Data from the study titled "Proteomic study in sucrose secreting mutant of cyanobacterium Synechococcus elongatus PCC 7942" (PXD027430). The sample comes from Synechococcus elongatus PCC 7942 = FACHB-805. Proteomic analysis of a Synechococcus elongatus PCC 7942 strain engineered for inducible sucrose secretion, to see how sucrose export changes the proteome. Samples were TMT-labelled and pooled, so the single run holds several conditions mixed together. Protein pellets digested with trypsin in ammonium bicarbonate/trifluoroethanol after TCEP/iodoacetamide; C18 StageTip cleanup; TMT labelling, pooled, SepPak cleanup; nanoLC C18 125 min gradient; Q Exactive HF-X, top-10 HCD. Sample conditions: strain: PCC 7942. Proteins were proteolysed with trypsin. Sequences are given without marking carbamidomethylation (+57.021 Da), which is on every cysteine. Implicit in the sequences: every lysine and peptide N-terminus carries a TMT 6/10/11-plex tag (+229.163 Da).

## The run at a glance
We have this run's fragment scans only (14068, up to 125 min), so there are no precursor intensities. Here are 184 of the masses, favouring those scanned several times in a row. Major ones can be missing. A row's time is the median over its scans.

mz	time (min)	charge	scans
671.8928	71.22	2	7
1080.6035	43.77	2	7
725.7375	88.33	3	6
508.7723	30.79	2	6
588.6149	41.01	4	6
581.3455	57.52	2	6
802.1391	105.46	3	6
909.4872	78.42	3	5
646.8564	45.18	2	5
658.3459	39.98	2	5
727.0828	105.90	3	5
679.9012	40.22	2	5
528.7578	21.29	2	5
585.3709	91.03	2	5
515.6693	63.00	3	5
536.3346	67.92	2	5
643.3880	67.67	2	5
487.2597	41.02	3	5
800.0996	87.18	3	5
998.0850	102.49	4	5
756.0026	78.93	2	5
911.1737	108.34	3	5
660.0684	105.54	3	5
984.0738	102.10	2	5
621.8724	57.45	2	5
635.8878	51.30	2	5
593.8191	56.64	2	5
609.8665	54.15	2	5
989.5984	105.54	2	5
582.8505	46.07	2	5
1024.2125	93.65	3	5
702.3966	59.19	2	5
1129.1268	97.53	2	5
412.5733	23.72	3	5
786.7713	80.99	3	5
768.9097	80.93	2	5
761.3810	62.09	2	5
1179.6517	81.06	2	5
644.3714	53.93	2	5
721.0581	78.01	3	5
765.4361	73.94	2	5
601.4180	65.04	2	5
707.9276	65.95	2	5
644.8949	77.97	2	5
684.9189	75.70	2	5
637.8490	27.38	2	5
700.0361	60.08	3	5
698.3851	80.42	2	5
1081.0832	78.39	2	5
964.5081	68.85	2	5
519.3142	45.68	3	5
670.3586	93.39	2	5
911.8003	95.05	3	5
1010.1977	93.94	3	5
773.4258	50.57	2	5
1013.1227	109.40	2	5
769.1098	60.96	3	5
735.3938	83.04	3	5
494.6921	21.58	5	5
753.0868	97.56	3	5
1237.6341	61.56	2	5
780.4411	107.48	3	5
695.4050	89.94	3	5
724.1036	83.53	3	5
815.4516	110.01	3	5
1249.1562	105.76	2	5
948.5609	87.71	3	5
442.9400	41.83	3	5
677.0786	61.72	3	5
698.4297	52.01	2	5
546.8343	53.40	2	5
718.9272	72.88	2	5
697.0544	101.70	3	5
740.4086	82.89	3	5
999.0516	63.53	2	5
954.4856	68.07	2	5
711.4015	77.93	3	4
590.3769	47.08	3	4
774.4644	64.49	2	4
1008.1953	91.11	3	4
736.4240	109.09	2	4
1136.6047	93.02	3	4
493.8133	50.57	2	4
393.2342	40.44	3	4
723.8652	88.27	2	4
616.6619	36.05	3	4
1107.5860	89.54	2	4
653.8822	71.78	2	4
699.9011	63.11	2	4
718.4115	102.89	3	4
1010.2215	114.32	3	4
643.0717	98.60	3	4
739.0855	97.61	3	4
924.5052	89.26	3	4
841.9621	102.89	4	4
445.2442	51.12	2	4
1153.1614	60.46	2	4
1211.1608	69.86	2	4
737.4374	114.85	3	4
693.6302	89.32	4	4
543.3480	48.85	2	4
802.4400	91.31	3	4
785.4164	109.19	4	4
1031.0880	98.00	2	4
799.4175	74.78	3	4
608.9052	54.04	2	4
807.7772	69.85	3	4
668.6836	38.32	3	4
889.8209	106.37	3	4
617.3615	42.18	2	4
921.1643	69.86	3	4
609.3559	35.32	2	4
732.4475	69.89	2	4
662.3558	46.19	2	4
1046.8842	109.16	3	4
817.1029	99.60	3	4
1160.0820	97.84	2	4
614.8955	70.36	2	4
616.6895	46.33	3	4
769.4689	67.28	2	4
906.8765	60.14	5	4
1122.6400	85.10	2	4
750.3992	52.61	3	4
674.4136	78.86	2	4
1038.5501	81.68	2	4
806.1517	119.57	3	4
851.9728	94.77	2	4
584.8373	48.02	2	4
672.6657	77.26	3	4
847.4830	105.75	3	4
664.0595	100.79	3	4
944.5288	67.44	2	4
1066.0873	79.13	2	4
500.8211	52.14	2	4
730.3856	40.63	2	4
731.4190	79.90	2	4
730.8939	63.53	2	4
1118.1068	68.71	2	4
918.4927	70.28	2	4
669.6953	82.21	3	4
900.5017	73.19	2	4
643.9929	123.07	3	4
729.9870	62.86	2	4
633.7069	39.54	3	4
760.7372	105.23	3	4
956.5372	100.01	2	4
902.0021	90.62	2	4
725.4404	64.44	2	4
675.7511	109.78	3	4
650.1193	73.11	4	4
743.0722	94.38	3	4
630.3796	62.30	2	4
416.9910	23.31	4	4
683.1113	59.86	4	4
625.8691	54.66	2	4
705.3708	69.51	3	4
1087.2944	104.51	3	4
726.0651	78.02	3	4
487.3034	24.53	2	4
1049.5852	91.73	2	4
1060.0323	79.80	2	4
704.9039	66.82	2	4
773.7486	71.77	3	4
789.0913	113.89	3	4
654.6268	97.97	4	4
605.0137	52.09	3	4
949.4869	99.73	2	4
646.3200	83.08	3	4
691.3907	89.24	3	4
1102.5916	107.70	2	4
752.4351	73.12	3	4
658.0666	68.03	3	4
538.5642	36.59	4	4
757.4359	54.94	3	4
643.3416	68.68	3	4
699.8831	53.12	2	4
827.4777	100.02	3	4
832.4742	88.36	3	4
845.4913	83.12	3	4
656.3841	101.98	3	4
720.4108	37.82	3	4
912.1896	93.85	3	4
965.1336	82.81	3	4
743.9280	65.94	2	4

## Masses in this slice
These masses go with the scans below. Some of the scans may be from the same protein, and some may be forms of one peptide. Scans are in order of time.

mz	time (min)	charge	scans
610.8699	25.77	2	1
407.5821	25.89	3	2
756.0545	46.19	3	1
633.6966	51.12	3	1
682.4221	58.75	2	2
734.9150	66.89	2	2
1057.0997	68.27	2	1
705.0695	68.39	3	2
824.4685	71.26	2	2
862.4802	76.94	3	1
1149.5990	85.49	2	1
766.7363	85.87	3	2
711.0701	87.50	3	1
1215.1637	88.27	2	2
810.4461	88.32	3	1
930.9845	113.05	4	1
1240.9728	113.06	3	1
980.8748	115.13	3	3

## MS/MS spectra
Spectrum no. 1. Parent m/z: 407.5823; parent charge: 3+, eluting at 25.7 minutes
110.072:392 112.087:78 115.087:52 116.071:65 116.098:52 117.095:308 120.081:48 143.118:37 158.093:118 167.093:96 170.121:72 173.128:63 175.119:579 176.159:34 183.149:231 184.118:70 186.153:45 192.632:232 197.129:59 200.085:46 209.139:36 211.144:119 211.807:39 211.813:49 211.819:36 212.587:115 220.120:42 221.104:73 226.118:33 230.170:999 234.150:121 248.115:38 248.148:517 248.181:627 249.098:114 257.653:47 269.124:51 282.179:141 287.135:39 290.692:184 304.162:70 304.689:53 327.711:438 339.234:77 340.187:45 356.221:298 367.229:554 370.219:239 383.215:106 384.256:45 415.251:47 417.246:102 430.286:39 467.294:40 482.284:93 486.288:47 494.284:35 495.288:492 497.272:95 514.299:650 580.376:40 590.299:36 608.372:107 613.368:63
Peak labels:
110.072  immonium H
112.087  immonium R-NH3
158.093  y1-NH3
175.119  y1
183.149  internal PL-CO
184.118  b1++
197.129  internal VP
211.144  internal PL
230.170  tag ion
248.148  b2++
257.653  y4++
287.135  y2-NH3
304.162  y2
304.689  b3++
339.234  a1
340.187  internal PLE
367.229  b1
417.246  y3
467.294  a2
495.288  b2
497.272  y4-NH3
514.299  y4
580.376  a3
608.372  b3
613.368  y5
Best candidate: HQLVPLER (prob. 0.99)

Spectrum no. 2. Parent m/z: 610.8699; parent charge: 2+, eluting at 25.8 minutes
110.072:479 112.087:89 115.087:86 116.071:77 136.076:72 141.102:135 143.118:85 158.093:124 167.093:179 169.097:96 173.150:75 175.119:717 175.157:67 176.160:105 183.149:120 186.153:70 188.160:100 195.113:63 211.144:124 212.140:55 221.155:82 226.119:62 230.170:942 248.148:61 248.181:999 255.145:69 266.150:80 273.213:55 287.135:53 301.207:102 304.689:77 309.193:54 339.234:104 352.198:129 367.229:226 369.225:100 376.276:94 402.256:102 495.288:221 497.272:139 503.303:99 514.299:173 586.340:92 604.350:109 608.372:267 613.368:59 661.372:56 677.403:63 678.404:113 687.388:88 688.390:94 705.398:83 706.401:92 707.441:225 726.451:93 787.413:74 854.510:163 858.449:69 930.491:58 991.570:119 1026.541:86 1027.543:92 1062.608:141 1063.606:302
Same neutral mass as scan 1, in a different charge state and at about the same time. Shared peaks include that scan's b1, b2, b3, y1, y4 and y5.
Peak labels:
110.072  immonium H
112.087  immonium R-NH3
158.093  y1-NH3
175.119  y1
230.170  tag ion
287.135  y2-NH3
339.234  a1
367.229  b1
495.288  b2
497.272  y4-NH3
514.299  y4
608.372  b3
613.368  y5
707.441  b4
726.451  y6
854.510  y7
Best candidate: HQLVPLER (prob. 0.99)
Probably co-isolated: ATTTTPPAAGTGTTPPR (3+, m/z 609.67): y3 369.225, b2 402.256, b3 503.303, b4 604.350, b5 705.398

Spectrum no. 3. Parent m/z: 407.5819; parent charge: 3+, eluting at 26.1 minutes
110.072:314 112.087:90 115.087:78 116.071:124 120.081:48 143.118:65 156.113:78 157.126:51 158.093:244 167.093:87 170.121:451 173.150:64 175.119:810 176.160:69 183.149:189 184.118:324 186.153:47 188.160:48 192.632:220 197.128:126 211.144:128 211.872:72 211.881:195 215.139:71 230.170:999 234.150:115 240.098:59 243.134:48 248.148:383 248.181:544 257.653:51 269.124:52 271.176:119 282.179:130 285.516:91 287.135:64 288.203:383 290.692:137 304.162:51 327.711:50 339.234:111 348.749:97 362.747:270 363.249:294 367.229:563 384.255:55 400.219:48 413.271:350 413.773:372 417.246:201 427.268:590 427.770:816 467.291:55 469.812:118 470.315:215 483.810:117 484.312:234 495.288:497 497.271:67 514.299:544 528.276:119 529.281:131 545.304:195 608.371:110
The same precursor as scan 1 and at about the same time. The peaks in common include that scan's b2, b2++, b3, y1, y2, y3, y4 and y4++.
Peak labels:
110.072  immonium H
112.087  immonium R-NH3
158.093  y1-NH3
175.119  y1
184.118  b1++
230.170  tag ion
248.148  b2++
257.653  y4++
287.135  y2-NH3
304.162  y2
339.234  a1
367.229  b1
400.219  y3-NH3
417.246  y3
467.291  a2
495.288  b2
497.271  y4-NH3
514.299  y4
608.371  b3
Best candidate: HQLVPLER (prob. 0.99)

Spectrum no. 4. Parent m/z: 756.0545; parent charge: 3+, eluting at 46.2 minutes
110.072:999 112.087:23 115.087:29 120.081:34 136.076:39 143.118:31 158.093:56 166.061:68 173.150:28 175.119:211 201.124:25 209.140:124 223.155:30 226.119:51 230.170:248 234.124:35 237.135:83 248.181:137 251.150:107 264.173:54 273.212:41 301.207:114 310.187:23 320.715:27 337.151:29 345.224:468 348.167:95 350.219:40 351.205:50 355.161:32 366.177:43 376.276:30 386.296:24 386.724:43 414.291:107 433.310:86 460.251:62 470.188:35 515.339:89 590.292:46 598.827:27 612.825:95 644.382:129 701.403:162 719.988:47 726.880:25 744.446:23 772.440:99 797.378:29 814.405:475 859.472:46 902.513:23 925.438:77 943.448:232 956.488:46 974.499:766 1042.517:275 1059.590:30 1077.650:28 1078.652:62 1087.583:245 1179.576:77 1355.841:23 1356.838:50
Peak labels:
110.072  immonium H
112.087  immonium R-NH3
158.093  y1-NH3
175.119  y1
209.140  internal HV-CO
223.155  internal IH-CO
226.119  internal PQ
230.170  tag ion
237.135  internal HV
251.150  internal IH
273.212  a1
301.207  b1
337.151  internal EPQ-H2O
345.224  y3
350.219  internal IHV
355.161  internal EPQ
366.177  internal DIH
386.296  a2
414.291  b2
460.251  y4
470.188  internal PQED
515.339  b3
590.292  y10++
612.825  b10++
644.382  b4
701.403  b5
726.880  b12++
744.446  a6
772.440  b6
797.378  y7-NH3
814.405  y7
859.472  b7
925.438  y8-H2O
943.448  y8
956.488  b8-H2O
974.499  b8
1042.517  y9
1059.590  a9
1087.583  b9
1179.576  y10
Best candidate: ALTEGASDIHVEPQEDGLR (prob. 0.99)

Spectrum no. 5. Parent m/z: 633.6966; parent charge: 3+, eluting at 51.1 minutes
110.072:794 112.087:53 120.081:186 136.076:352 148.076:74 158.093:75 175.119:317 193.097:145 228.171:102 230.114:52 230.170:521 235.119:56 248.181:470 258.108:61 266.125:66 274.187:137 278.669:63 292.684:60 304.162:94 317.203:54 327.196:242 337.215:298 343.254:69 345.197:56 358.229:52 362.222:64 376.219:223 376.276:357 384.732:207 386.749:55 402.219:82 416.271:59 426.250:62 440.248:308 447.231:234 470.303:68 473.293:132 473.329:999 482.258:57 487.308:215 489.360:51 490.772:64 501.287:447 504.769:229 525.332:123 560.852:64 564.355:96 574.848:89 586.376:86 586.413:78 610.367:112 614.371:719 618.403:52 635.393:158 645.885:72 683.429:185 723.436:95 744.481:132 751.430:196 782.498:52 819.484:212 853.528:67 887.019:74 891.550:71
Peak labels:
110.072  immonium H
120.081  immonium F
230.114  internal QE-CO
230.170  tag ion
258.108  internal QE
266.125  internal HQ
317.203  a1
345.197  b1
376.219  b5++
376.276  y1
402.219  b2
440.248  b6++
473.293  a3
473.329  y2
501.287  b3
504.769  b7++
586.376  a4
586.413  y3
614.371  b4
723.436  a5
744.481  y5
751.430  b5
891.550  y6
Best candidate: DGVLHQEFGTLPK (prob. 0.99)

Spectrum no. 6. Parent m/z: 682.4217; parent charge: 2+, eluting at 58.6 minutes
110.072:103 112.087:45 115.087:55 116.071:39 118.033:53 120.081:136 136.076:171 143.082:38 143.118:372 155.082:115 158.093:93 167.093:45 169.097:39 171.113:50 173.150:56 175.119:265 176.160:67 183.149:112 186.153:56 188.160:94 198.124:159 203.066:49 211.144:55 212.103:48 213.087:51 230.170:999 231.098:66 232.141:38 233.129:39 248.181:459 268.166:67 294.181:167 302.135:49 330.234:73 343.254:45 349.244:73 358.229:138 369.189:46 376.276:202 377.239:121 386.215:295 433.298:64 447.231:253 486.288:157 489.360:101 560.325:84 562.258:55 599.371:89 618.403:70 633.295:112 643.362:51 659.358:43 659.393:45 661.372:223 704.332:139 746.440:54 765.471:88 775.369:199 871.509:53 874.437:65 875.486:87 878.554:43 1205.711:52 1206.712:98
Peak labels:
120.081  immonium F
230.170  tag ion
330.234  a1
358.229  b1
376.276  y1
486.288  b2
489.360  y2
599.371  b3
618.403  y3
746.440  b4
765.471  y4
875.486  b5
878.554  y5
Best candidate: QQLFELK (prob. 0.99)

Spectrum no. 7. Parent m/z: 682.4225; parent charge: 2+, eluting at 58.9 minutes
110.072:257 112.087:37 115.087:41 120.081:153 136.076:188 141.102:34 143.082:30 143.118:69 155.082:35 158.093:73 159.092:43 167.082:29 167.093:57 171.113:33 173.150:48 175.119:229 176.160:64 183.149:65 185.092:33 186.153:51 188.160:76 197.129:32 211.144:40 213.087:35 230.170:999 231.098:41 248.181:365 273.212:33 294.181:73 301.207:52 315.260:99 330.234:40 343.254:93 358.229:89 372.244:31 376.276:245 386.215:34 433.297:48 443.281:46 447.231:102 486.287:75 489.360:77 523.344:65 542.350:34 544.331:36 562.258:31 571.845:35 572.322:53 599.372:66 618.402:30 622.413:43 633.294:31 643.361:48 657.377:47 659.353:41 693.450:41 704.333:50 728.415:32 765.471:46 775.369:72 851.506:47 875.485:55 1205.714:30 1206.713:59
Same precursor as scan 6 and at about the same time. The peaks in common include that scan's b1, b2, b3, b5, y1, y2, y3 and y4.
Peak labels:
120.081  immonium F
230.170  tag ion
330.234  a1
358.229  b1
376.276  y1
486.287  b2
489.360  y2
599.372  b3
618.402  y3
765.471  y4
875.485  b5
Best candidate: QQLFELK (prob. 0.99)

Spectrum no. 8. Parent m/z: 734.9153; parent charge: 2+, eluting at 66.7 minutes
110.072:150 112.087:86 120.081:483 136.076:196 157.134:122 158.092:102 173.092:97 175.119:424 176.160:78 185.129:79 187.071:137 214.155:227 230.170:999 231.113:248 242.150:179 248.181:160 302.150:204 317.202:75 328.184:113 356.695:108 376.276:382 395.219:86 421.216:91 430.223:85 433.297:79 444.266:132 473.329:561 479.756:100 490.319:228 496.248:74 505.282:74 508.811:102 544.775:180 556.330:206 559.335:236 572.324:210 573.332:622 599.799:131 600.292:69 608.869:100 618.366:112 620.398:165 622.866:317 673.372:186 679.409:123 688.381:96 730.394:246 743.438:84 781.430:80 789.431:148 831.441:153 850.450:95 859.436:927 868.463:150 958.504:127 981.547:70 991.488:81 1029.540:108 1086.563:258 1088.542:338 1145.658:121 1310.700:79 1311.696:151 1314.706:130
Peak labels:
112.087  immonium R-NH3
136.076  immonium Y
158.092  y1-NH3
175.119  y1
230.170  tag ion
317.202  b1
505.282  b3
618.366  b4
781.430  b5
850.450  b6-H2O
868.463  b6
981.547  b7
Best candidate: STSLYSLLAER (prob. 0.90)

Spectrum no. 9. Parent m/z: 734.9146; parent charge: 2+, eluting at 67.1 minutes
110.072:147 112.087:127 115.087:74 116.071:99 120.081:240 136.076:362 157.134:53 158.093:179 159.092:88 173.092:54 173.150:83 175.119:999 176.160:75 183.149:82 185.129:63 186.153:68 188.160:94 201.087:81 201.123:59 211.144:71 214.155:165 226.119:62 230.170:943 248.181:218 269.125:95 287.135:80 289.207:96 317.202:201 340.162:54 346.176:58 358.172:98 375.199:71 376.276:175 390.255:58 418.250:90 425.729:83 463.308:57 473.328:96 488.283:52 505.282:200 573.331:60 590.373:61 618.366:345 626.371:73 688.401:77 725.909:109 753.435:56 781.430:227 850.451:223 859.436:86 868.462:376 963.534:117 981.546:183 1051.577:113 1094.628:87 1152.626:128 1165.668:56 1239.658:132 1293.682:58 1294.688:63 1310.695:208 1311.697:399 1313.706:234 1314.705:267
Same precursor as scan 8 and at about the same time. The peaks in common include scan 8's b1, b3, b4, b5, b6, b7 and y1.
Peak labels:
112.087  immonium R-NH3
136.076  immonium Y
157.134  internal LA-CO
158.093  y1-NH3
173.092  internal AE-CO
175.119  y1
185.129  internal LA
201.087  internal AE
201.123  internal SL
230.170  tag ion
287.135  y2-NH3
289.207  a1
317.202  b1
358.172  y3-NH3
375.199  y3
390.255  a2
418.250  b2
488.283  y4
505.282  b3
590.373  a4
618.366  b4
688.401  y6
725.909  precursor-H2O++
753.435  a5
781.430  b5
850.451  b6-H2O
868.462  b6
963.534  b7-H2O
981.546  b7
1051.577  y9
1094.628  b8
1152.626  y10
1165.668  b9
Best candidate: STSLYSLLAER (prob. 0.99)

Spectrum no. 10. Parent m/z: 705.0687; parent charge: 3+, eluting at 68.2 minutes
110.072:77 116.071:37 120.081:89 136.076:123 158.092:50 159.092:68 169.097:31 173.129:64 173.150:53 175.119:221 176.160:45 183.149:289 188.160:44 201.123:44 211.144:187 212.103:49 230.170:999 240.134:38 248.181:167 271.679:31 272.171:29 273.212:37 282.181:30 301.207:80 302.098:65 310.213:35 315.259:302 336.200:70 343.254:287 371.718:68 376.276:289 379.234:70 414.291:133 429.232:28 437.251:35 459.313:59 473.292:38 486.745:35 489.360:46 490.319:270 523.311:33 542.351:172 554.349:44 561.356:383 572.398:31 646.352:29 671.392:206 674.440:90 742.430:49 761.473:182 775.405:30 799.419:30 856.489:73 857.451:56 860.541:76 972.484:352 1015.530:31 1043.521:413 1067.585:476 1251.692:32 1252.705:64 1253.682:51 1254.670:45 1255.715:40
Peak labels:
230.170  tag ion
273.212  a1
282.181  internal API
301.207  b1
302.098  internal ADD
310.213  internal PIV
376.276  y1
414.291  b2
473.292  y2-NH3
490.319  y2
542.351  b3
561.356  y3
671.392  b4
674.440  y4
742.430  b5
761.473  y5
857.451  b6
860.541  y6
972.484  b7
1015.530  a8
1043.521  b8
Best candidate: ALQEADDAPIVSLANK (prob. 0.99)
Probably co-isolated: IPNPLTAIGER (2+, m/z 705.42): y1 175.119, b3 554.349, y6 646.352, y8 856.489, y10 1067.585

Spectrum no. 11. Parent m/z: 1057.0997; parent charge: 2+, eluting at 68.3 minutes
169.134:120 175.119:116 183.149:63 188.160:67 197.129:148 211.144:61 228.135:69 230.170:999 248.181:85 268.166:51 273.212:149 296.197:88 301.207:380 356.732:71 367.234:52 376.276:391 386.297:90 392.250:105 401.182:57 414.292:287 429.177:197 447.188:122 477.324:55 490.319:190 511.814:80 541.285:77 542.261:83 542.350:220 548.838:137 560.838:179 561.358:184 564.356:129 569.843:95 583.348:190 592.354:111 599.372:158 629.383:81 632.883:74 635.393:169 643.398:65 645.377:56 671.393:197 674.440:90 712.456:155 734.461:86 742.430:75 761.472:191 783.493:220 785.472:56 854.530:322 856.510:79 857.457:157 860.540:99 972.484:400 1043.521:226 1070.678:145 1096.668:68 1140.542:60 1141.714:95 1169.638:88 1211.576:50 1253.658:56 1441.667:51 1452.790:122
The same neutral mass as scan 10, in a different charge state and at about the same time. Shared peaks include that scan's b7, b8, y1, y2, y3, y4, y5 and y6.
Peak labels:
230.170  tag ion
273.212  a1
301.207  b1
376.276  y1
386.297  a2
414.292  b2
490.319  y2
542.350  b3
561.358  y3
643.398  a4
671.393  b4
674.440  y4
742.430  b5
761.472  y5
857.457  b6
860.540  y6
972.484  b7
1043.521  b8
1070.678  y8
1141.714  y9
1253.658  b10
Best candidate: ALQEADDAPIVSLANK (prob. 0.99)

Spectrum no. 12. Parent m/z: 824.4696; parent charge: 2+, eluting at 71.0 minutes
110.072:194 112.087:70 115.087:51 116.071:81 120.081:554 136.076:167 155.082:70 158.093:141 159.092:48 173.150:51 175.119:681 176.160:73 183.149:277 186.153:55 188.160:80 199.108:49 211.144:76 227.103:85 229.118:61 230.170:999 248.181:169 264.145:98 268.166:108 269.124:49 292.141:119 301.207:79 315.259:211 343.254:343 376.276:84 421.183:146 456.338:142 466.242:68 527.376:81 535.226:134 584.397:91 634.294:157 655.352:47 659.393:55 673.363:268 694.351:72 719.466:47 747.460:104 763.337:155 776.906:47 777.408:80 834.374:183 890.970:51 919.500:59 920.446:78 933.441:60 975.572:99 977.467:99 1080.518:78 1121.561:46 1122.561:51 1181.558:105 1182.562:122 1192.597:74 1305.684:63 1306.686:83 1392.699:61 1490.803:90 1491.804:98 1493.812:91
Peak labels:
112.087  immonium R-NH3
136.076  immonium Y
158.093  y1-NH3
175.119  y1
230.170  tag ion
315.259  a1
343.254  b1
456.338  b2
527.376  b3
584.397  b4
655.352  y5-H2O
673.363  y5
719.466  a5
747.460  b5
975.572  b7
1121.561  y9
1122.561  y9 isotope
1192.597  y10
1305.684  y11
1306.686  y11 isotope
Best candidate: LIAGYLDQQLER (prob. 0.99)

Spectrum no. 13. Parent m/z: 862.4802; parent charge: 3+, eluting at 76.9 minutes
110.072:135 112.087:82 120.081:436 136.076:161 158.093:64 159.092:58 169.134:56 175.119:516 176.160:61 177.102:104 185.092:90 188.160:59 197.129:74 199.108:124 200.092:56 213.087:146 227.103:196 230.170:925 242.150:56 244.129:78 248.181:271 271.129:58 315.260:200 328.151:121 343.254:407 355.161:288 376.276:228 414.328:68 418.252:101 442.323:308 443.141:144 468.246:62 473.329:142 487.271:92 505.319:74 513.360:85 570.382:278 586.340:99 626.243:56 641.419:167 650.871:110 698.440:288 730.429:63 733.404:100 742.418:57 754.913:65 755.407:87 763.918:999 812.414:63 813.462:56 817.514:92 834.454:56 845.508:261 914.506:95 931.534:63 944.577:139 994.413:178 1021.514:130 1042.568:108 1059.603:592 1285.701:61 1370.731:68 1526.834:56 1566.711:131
Peak labels:
112.087  immonium R-NH3
120.081  immonium F
158.093  y1-NH3
175.119  y1
185.092  internal DP-CO
199.108  internal PE-CO
213.087  internal DP
227.103  internal PE
230.170  tag ion
242.150  internal QL
315.260  a1
343.254  b1
355.161  internal PEQ
414.328  a2
418.252  y3
442.323  b2
468.246  internal PEQL
570.382  b3
641.419  b4
650.871  y11++
698.440  b5
742.418  y6-NH3
754.913  y13-H2O++
755.407  y13-NH3++
763.918  y13++
813.462  y7-NH3
817.514  a6
845.508  b6
914.506  y8-NH3
931.534  y8
944.577  b7
1042.568  b8-NH3
1059.603  b8
1285.701  b10
1526.834  b12
Best candidate: LVQAGFVDPEQLQTALVESRR (prob. 0.99)

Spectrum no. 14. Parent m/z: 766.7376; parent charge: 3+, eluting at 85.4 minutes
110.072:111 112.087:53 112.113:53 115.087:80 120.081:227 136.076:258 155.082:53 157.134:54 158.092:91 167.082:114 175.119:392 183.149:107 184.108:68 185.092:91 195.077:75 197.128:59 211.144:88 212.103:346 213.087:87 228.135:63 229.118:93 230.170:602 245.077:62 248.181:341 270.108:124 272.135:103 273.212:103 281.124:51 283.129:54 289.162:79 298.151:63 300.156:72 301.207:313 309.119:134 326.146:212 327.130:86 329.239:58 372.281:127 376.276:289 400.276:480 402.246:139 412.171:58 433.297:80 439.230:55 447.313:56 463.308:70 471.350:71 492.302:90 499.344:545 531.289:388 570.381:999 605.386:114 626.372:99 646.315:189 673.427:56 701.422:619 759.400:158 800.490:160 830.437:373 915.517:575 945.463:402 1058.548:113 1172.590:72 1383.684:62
Peak labels:
112.087  immonium R-NH3
158.092  y1-NH3
175.119  y1
184.108  internal PN-CO
185.092  internal DP-CO
212.103  internal PN
213.087  internal DP
228.135  internal NL
229.118  internal LD
230.170  tag ion
245.077  internal DE
272.135  y2-NH3
273.212  a1
289.162  y2
300.156  internal LDA
301.207  b1
326.146  internal PNN
327.130  internal DPN
372.281  a2
400.276  b2
402.246  y3
439.230  internal PNNL
471.350  a3
499.344  b3
531.289  y4
570.381  b4
646.315  y5
673.427  a5
701.422  b5
759.400  y6
800.490  b6
830.437  y7
915.517  b7
945.463  y8
1058.548  y9
1172.590  y10
1383.684  y12
Best candidate: AVVAMVDPNNLDALDELNR (prob. 0.99)

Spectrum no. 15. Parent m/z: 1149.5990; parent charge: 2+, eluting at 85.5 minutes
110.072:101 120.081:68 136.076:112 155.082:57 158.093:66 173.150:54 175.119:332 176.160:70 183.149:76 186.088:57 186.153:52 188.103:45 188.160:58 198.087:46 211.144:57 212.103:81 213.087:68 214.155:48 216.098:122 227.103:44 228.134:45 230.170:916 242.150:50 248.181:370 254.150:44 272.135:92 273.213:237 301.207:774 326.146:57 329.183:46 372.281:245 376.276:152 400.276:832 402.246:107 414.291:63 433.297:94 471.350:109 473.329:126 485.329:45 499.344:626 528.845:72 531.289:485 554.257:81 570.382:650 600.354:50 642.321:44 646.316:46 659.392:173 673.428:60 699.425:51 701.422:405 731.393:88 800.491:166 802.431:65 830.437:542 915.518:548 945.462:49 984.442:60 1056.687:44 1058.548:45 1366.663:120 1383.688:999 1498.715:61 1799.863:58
Same neutral mass as scan 14, at another charge and at about the same time. The peaks in common include scan 14's y1, y3, y4, y5, y7, y8, y9 and y12.
Peak labels:
158.093  y1-NH3
175.119  y1
212.103  internal PN
213.087  internal DP
228.134  internal NL
230.170  tag ion
272.135  y2-NH3
273.213  a1
301.207  b1
326.146  internal PNN
372.281  a2
400.276  b2
402.246  y3
471.350  a3
499.344  b3
531.289  y4
554.257  internal PNNLD
570.382  b4
646.316  y5
673.428  a5
701.422  b5
800.491  b6
830.437  y7
915.518  b7
945.462  y8
1058.548  y9
1366.663  y12-NH3
1383.688  y12
1498.715  y13
1799.863  y16
Best candidate: AVVAMVDPNNLDALDELNR (prob. 0.99)

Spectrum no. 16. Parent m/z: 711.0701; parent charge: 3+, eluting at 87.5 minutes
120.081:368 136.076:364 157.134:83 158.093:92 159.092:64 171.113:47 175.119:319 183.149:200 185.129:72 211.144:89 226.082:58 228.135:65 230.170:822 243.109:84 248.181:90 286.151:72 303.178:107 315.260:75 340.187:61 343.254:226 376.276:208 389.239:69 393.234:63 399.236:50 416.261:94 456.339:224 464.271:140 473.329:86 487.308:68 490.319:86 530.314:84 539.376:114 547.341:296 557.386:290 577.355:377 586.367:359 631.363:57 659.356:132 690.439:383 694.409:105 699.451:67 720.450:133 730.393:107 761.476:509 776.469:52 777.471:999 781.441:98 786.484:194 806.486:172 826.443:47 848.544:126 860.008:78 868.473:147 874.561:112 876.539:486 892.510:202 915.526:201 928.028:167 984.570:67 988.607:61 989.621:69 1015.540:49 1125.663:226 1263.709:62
Peak labels:
120.081  immonium F
136.076  immonium Y
230.170  tag ion
376.276  y1
393.234  b1
464.271  b2
490.319  y2
530.314  y3-NH3
547.341  y3
577.355  b3
690.439  b4
694.409  y4
761.476  b5
781.441  y5
868.473  y6
874.561  b6
988.607  b7
1015.540  y7
Best candidate: YALIALNQFSSFGNK (prob. 0.99)
Probably co-isolated: LITYGVLAGDKEPIESIGLLGAR (4+, m/z 711.67): y1 175.119, y3 303.178, y4 416.261, b2 456.339, b3 557.386, y6 586.367, y7 699.451, b4 720.450, b5 777.471, y8 786.484, b6 876.539, y9 915.526, b7 989.621, y11 1125.663

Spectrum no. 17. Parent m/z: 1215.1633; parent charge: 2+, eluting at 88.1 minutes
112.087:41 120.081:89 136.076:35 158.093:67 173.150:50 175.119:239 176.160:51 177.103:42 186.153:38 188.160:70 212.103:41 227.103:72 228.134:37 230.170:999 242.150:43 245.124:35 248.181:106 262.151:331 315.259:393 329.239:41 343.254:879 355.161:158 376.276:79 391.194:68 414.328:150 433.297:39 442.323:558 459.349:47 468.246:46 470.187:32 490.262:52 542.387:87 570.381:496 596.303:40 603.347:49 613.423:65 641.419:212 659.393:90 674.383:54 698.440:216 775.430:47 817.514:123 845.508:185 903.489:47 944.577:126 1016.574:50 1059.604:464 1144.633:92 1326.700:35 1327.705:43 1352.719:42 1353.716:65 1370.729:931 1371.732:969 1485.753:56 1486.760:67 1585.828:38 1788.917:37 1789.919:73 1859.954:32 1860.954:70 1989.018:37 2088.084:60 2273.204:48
Compared with scan 13, the neutral mass is about 156.11 Da lighter. Shared peaks include scan 13's b2, b3, b4, b5, b6, b7, b8 and y1. Shifted by that mass: that scan's y3 to 262.151 (y2 here), y8 to 775.430 (y7 here).
Peak labels:
112.087  immonium R-NH3
120.081  immonium F
158.093  y1-NH3
175.119  y1
227.103  internal PE
228.134  internal VQ
230.170  tag ion
242.150  internal QL
245.124  y2-NH3
262.151  y2
315.259  a1
343.254  b1
355.161  internal PEQ
391.194  y3
414.328  a2
442.323  b2
468.246  internal PEQL
470.187  internal DPEQ
490.262  y4
542.387  a3
570.381  b3
596.303  internal PEQLQ
603.347  y5
613.423  a4
641.419  b4
674.383  y6
698.440  b5
775.430  y7
817.514  a6
845.508  b6
903.489  y8
944.577  b7
1016.574  y9
1059.604  b8
1144.633  y10
1352.719  y12-H2O
1353.716  y12-H2O isotope
1370.729  y12
1371.732  y12 isotope
1485.753  y13
1486.760  y13 isotope
1788.917  y16
1789.919  y16 isotope
1859.954  y17
1860.954  y17 isotope
Best candidate: LVQAGFVDPEQLQTALVESR (prob. 0.99)

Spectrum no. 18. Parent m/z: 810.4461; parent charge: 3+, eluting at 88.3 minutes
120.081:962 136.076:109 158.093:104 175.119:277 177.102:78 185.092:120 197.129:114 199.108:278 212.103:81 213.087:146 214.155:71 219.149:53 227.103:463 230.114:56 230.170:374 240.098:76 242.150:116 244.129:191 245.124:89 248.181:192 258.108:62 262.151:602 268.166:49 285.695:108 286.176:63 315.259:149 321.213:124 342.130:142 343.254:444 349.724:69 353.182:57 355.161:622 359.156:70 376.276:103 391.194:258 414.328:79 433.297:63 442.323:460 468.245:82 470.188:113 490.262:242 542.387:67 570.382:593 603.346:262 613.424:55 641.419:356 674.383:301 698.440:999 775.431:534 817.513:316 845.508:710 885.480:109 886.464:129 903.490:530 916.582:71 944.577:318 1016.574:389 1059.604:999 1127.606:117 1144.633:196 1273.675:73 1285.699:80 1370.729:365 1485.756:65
The same neutral mass as scan 17, in a different charge state and at about the same time. Shared peaks include scan 17's y5, y6, y7, y8, y9, y10, y12 and y13.
Peak labels:
120.081  immonium F
158.093  y1-NH3
175.119  y1
185.092  internal DP-CO
199.108  internal PE-CO
212.103  internal QT-H2O
213.087  internal DP
214.155  internal QL-CO
227.103  internal PE
230.114  internal QT
230.170  tag ion
240.098  internal EQ-H2O
242.150  internal QL
245.124  y2-NH3
258.108  internal EQ
262.151  y2
268.166  internal TAL-H2O
286.176  internal TAL
315.259  a1
342.130  internal DPE
343.254  b1
355.161  internal PEQ
391.194  y3
414.328  a2
442.323  b2
468.245  internal PEQL
470.188  internal DPEQ
490.262  y4
542.387  a3
570.382  b3
603.346  y5
613.424  a4
641.419  b4
674.383  y6
698.440  b5
775.431  y7
817.513  a6
845.508  b6
885.480  y8-H2O
886.464  y8-NH3
903.490  y8
916.582  a7
944.577  b7
1016.574  y9
1059.604  b8
1127.606  y10-NH3
1144.633  y10
1273.675  y11
1285.699  b10
1370.729  y12
1485.756  y13
Best candidate: LVQAGFVDPEQLQTALVESR (prob. 0.99)

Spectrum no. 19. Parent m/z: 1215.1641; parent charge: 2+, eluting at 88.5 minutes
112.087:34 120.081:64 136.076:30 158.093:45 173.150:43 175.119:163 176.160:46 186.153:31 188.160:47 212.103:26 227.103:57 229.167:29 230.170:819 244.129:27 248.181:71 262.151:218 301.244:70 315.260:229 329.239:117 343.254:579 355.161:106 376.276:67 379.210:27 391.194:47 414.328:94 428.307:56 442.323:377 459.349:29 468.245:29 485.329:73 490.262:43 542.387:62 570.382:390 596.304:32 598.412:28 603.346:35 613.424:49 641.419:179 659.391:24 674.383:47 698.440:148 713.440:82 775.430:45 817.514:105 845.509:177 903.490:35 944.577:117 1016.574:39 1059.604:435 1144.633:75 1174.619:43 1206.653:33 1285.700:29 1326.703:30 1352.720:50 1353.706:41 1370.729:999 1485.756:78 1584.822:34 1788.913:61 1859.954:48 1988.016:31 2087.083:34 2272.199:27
The same precursor as scan 17 and at about the same time. Shared peaks include that scan's y7, y8, y9, y10, y12, y13, y16 and y17.
Peak labels:
112.087  immonium R-NH3
120.081  immonium F
158.093  y1-NH3
175.119  y1
227.103  internal PE
230.170  tag ion
262.151  y2
315.260  a1
343.254  b1
355.161  internal PEQ
391.194  y3
414.328  a2
442.323  b2
468.245  internal PEQL
490.262  y4
542.387  a3
570.382  b3
596.304  internal PEQLQ
603.346  y5
613.424  a4
641.419  b4
674.383  y6
698.440  b5
775.430  y7
817.514  a6
845.509  b6
903.490  y8
944.577  b7
1016.574  y9
1059.604  b8
1144.633  y10
1206.653  precursor-NH3++
1285.700  b10
1352.720  y12-H2O
1353.706  y12-NH3
1370.729  y12
1485.756  y13
1584.822  y14
1788.913  y16
1859.954  y17
1988.016  y18
2087.083  y19
Best candidate: LVQAGFVDPEQLQTALVESR (prob. 0.99)

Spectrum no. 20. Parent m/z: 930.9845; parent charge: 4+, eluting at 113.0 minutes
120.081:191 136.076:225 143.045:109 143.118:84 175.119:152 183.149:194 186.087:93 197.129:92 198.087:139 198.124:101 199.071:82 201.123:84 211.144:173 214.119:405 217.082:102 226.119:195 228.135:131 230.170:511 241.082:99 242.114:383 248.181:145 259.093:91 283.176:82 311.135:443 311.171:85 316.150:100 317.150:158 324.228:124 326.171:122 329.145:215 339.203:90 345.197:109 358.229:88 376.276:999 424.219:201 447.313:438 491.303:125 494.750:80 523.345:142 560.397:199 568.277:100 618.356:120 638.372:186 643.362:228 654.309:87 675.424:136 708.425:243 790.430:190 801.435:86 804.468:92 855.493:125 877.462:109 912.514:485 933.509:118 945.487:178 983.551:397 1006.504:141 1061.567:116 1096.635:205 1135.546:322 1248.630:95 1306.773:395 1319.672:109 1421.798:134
Peak labels:
120.081  immonium F
230.170  tag ion
358.229  b1
376.276  y1
447.313  y2
560.397  y3
643.362  b4
675.424  y4
790.430  b5
804.468  y5
877.462  b6
933.509  y6
1006.504  b7
1061.567  y7
1135.546  b8
1248.630  b9
1319.672  b10
Best candidate: QLGDFSEELANLDNLELTEISVQEEDLAK (prob. 0.99)

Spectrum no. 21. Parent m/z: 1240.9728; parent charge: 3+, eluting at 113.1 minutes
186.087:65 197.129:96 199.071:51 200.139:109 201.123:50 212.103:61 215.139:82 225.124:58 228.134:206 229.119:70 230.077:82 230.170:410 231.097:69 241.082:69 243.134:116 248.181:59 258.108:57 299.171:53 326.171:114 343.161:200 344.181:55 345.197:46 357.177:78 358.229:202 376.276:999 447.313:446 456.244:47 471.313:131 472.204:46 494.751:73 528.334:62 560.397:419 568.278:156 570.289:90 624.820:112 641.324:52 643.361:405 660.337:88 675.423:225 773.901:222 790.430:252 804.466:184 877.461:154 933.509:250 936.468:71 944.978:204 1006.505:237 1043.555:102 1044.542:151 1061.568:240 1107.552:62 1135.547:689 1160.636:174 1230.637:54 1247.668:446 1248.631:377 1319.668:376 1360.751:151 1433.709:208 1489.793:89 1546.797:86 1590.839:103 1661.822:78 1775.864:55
The same neutral mass as scan 20, at another charge and at about the same time. The peaks in common include that scan's b10, y1, y2, y3, y4, y5, y6 and y7.
Peak labels:
186.087  internal AN
197.129  internal LT-H2O
200.139  internal NL-CO
201.123  internal IS
215.139  internal LT
225.124  internal EL-H2O
228.134  internal NL
229.119  internal LD
230.077  internal DN
230.170  tag ion
231.097  internal TE
243.134  internal EL
258.108  internal QE
299.171  internal LAN
326.171  internal ELT-H2O
343.161  internal NLD
344.181  internal ELT
357.177  internal NLE
358.229  b1
376.276  y1
447.313  y2
456.244  internal LDNL
471.313  b2
472.204  internal DNLE
528.334  b3
560.397  y3
643.361  b4
675.423  y4
790.430  b5
804.466  y5
877.461  b6
933.509  y6
1006.505  b7
1043.555  y7-H2O
1044.542  y7-NH3
1061.568  y7
1107.552  a8
1135.547  b8
1160.636  y8
1247.668  y9
1248.631  b9
1319.668  b10
1360.751  y10
1433.709  b11
1489.793  y11
1546.797  b12
1590.839  y12
1661.822  b13
1775.864  b14
Best candidate: QLGDFSEELANLDNLELTEISVQEEDLAK (prob. 0.99)

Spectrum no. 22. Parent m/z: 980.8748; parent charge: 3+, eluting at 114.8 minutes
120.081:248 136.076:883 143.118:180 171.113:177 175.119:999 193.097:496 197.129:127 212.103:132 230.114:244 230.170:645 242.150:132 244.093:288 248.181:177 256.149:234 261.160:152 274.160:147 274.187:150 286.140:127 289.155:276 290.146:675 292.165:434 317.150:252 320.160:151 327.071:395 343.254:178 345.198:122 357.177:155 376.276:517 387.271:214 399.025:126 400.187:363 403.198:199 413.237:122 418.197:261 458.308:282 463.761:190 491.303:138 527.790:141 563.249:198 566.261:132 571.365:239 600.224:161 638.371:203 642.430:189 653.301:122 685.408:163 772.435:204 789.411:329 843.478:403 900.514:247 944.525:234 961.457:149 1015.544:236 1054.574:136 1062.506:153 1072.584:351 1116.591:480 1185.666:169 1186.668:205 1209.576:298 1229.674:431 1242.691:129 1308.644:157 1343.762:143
Peak labels:
175.119  y1
230.170  tag ion
274.187  y2
286.140  internal GLD
343.254  b1
357.177  internal LDQ
387.271  y3
458.308  y4
571.365  b3
642.430  y6
685.408  b4
772.435  b5
843.478  b6
900.514  y8
944.525  b7
1015.544  y9
1054.574  b8-H2O
1072.584  b8
1116.591  y10
1185.666  b9
1186.668  b9 isotope
1229.674  y11
1242.691  b10
Best candidate: LLDNSATQLGLDQLITDEEALALVR (prob. 0.99)

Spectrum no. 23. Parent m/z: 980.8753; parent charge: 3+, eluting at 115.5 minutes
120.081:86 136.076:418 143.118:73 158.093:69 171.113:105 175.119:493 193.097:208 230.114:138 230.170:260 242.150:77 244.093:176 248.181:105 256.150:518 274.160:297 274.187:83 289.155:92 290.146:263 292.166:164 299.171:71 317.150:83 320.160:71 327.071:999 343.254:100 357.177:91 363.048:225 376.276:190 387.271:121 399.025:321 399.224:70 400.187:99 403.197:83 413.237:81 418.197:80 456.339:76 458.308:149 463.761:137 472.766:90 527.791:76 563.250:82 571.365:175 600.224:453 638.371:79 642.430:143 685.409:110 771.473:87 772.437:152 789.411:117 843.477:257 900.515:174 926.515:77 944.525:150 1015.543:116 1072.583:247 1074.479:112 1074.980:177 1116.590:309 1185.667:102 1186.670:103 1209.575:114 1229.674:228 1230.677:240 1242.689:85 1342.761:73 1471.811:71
The same precursor as scan 22. Recurring here: scan 22's y2, y3, y4, y6, y8, y9, y10 and y11.
Peak labels:
158.093  y1-NH3
175.119  y1
230.170  tag ion
274.187  y2
299.171  internal QLG
343.254  b1
357.177  internal LDQ
387.271  y3
399.224  internal LGLD
456.339  b2
458.308  y4
571.365  b3
642.430  y6
685.409  b4
771.473  y7
772.437  b5
843.477  b6
900.515  y8
926.515  b7-H2O
944.525  b7
1015.543  y9
1072.583  b8
1116.590  y10
1185.667  b9
1186.670  b9 isotope
1229.674  y11
1230.677  y11 isotope
1242.689  b10
1342.761  y12
Best candidate: LLDNSATQLGLDQLITDEEALALVR (prob. 0.99)

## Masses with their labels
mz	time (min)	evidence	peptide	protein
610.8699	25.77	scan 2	HQLVPLER	ATPase (Q31LG8)
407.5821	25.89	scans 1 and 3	HQLVPLER	ATPase (Q31LG8)
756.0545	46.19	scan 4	ALTEGASDIHVEPQEDGLR	ATPase (Q31LG8)
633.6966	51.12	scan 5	DGVLHQEFGTLPK	ATPase (Q31LG8)
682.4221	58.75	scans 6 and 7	QQLFELK	ATPase (Q31LG8)
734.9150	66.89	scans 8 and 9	STSLYSLLAER	ATPase (Q31LG8)
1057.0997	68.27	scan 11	ALQEADDAPIVSLANK	ATPase (Q31LG8)
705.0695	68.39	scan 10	ALQEADDAPIVSLANK	ATPase (Q31LG8)
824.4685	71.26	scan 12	LIAGYLDQQLER	ATPase (Q31LG8)
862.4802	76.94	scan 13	LVQAGFVDPEQLQTALVESRR	ATPase (Q31LG8)
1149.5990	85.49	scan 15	AVVAMVDPNNLDALDELNR	ATPase (Q31LG8)
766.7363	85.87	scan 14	AVVAMVDPNNLDALDELNR	ATPase (Q31LG8)
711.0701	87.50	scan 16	YALIALNQFSSFGNK	ATPase (Q31LG8)
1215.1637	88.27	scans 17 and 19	LVQAGFVDPEQLQTALVESR	ATPase (Q31LG8)
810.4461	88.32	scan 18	LVQAGFVDPEQLQTALVESR	ATPase (Q31LG8)
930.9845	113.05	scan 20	QLGDFSEELANLDNLELTEISVQEEDLAK	ATPase (Q31LG8)
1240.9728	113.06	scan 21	QLGDFSEELANLDNLELTEISVQEEDLAK	ATPase (Q31LG8)
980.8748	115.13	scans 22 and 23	LLDNSATQLGLDQLITDEEALALVR	ATPase (Q31LG8)

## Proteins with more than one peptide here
- Scans 1, 2, 3, 4, 5, 6, 7, 8, 9, 10, 11, 12, 13, 14, 15, 16, 17, 18, 19, 20, 21, 22 and 23: 13 peptides of ATPase (Synpcc7942_2071, Q31LG8). These scans cover residues 10-45, 73-79, 115-122, 129-147, 169-180, 188-232, 237-255, 261-273, 330-354 and 375-385 of its 666 residues.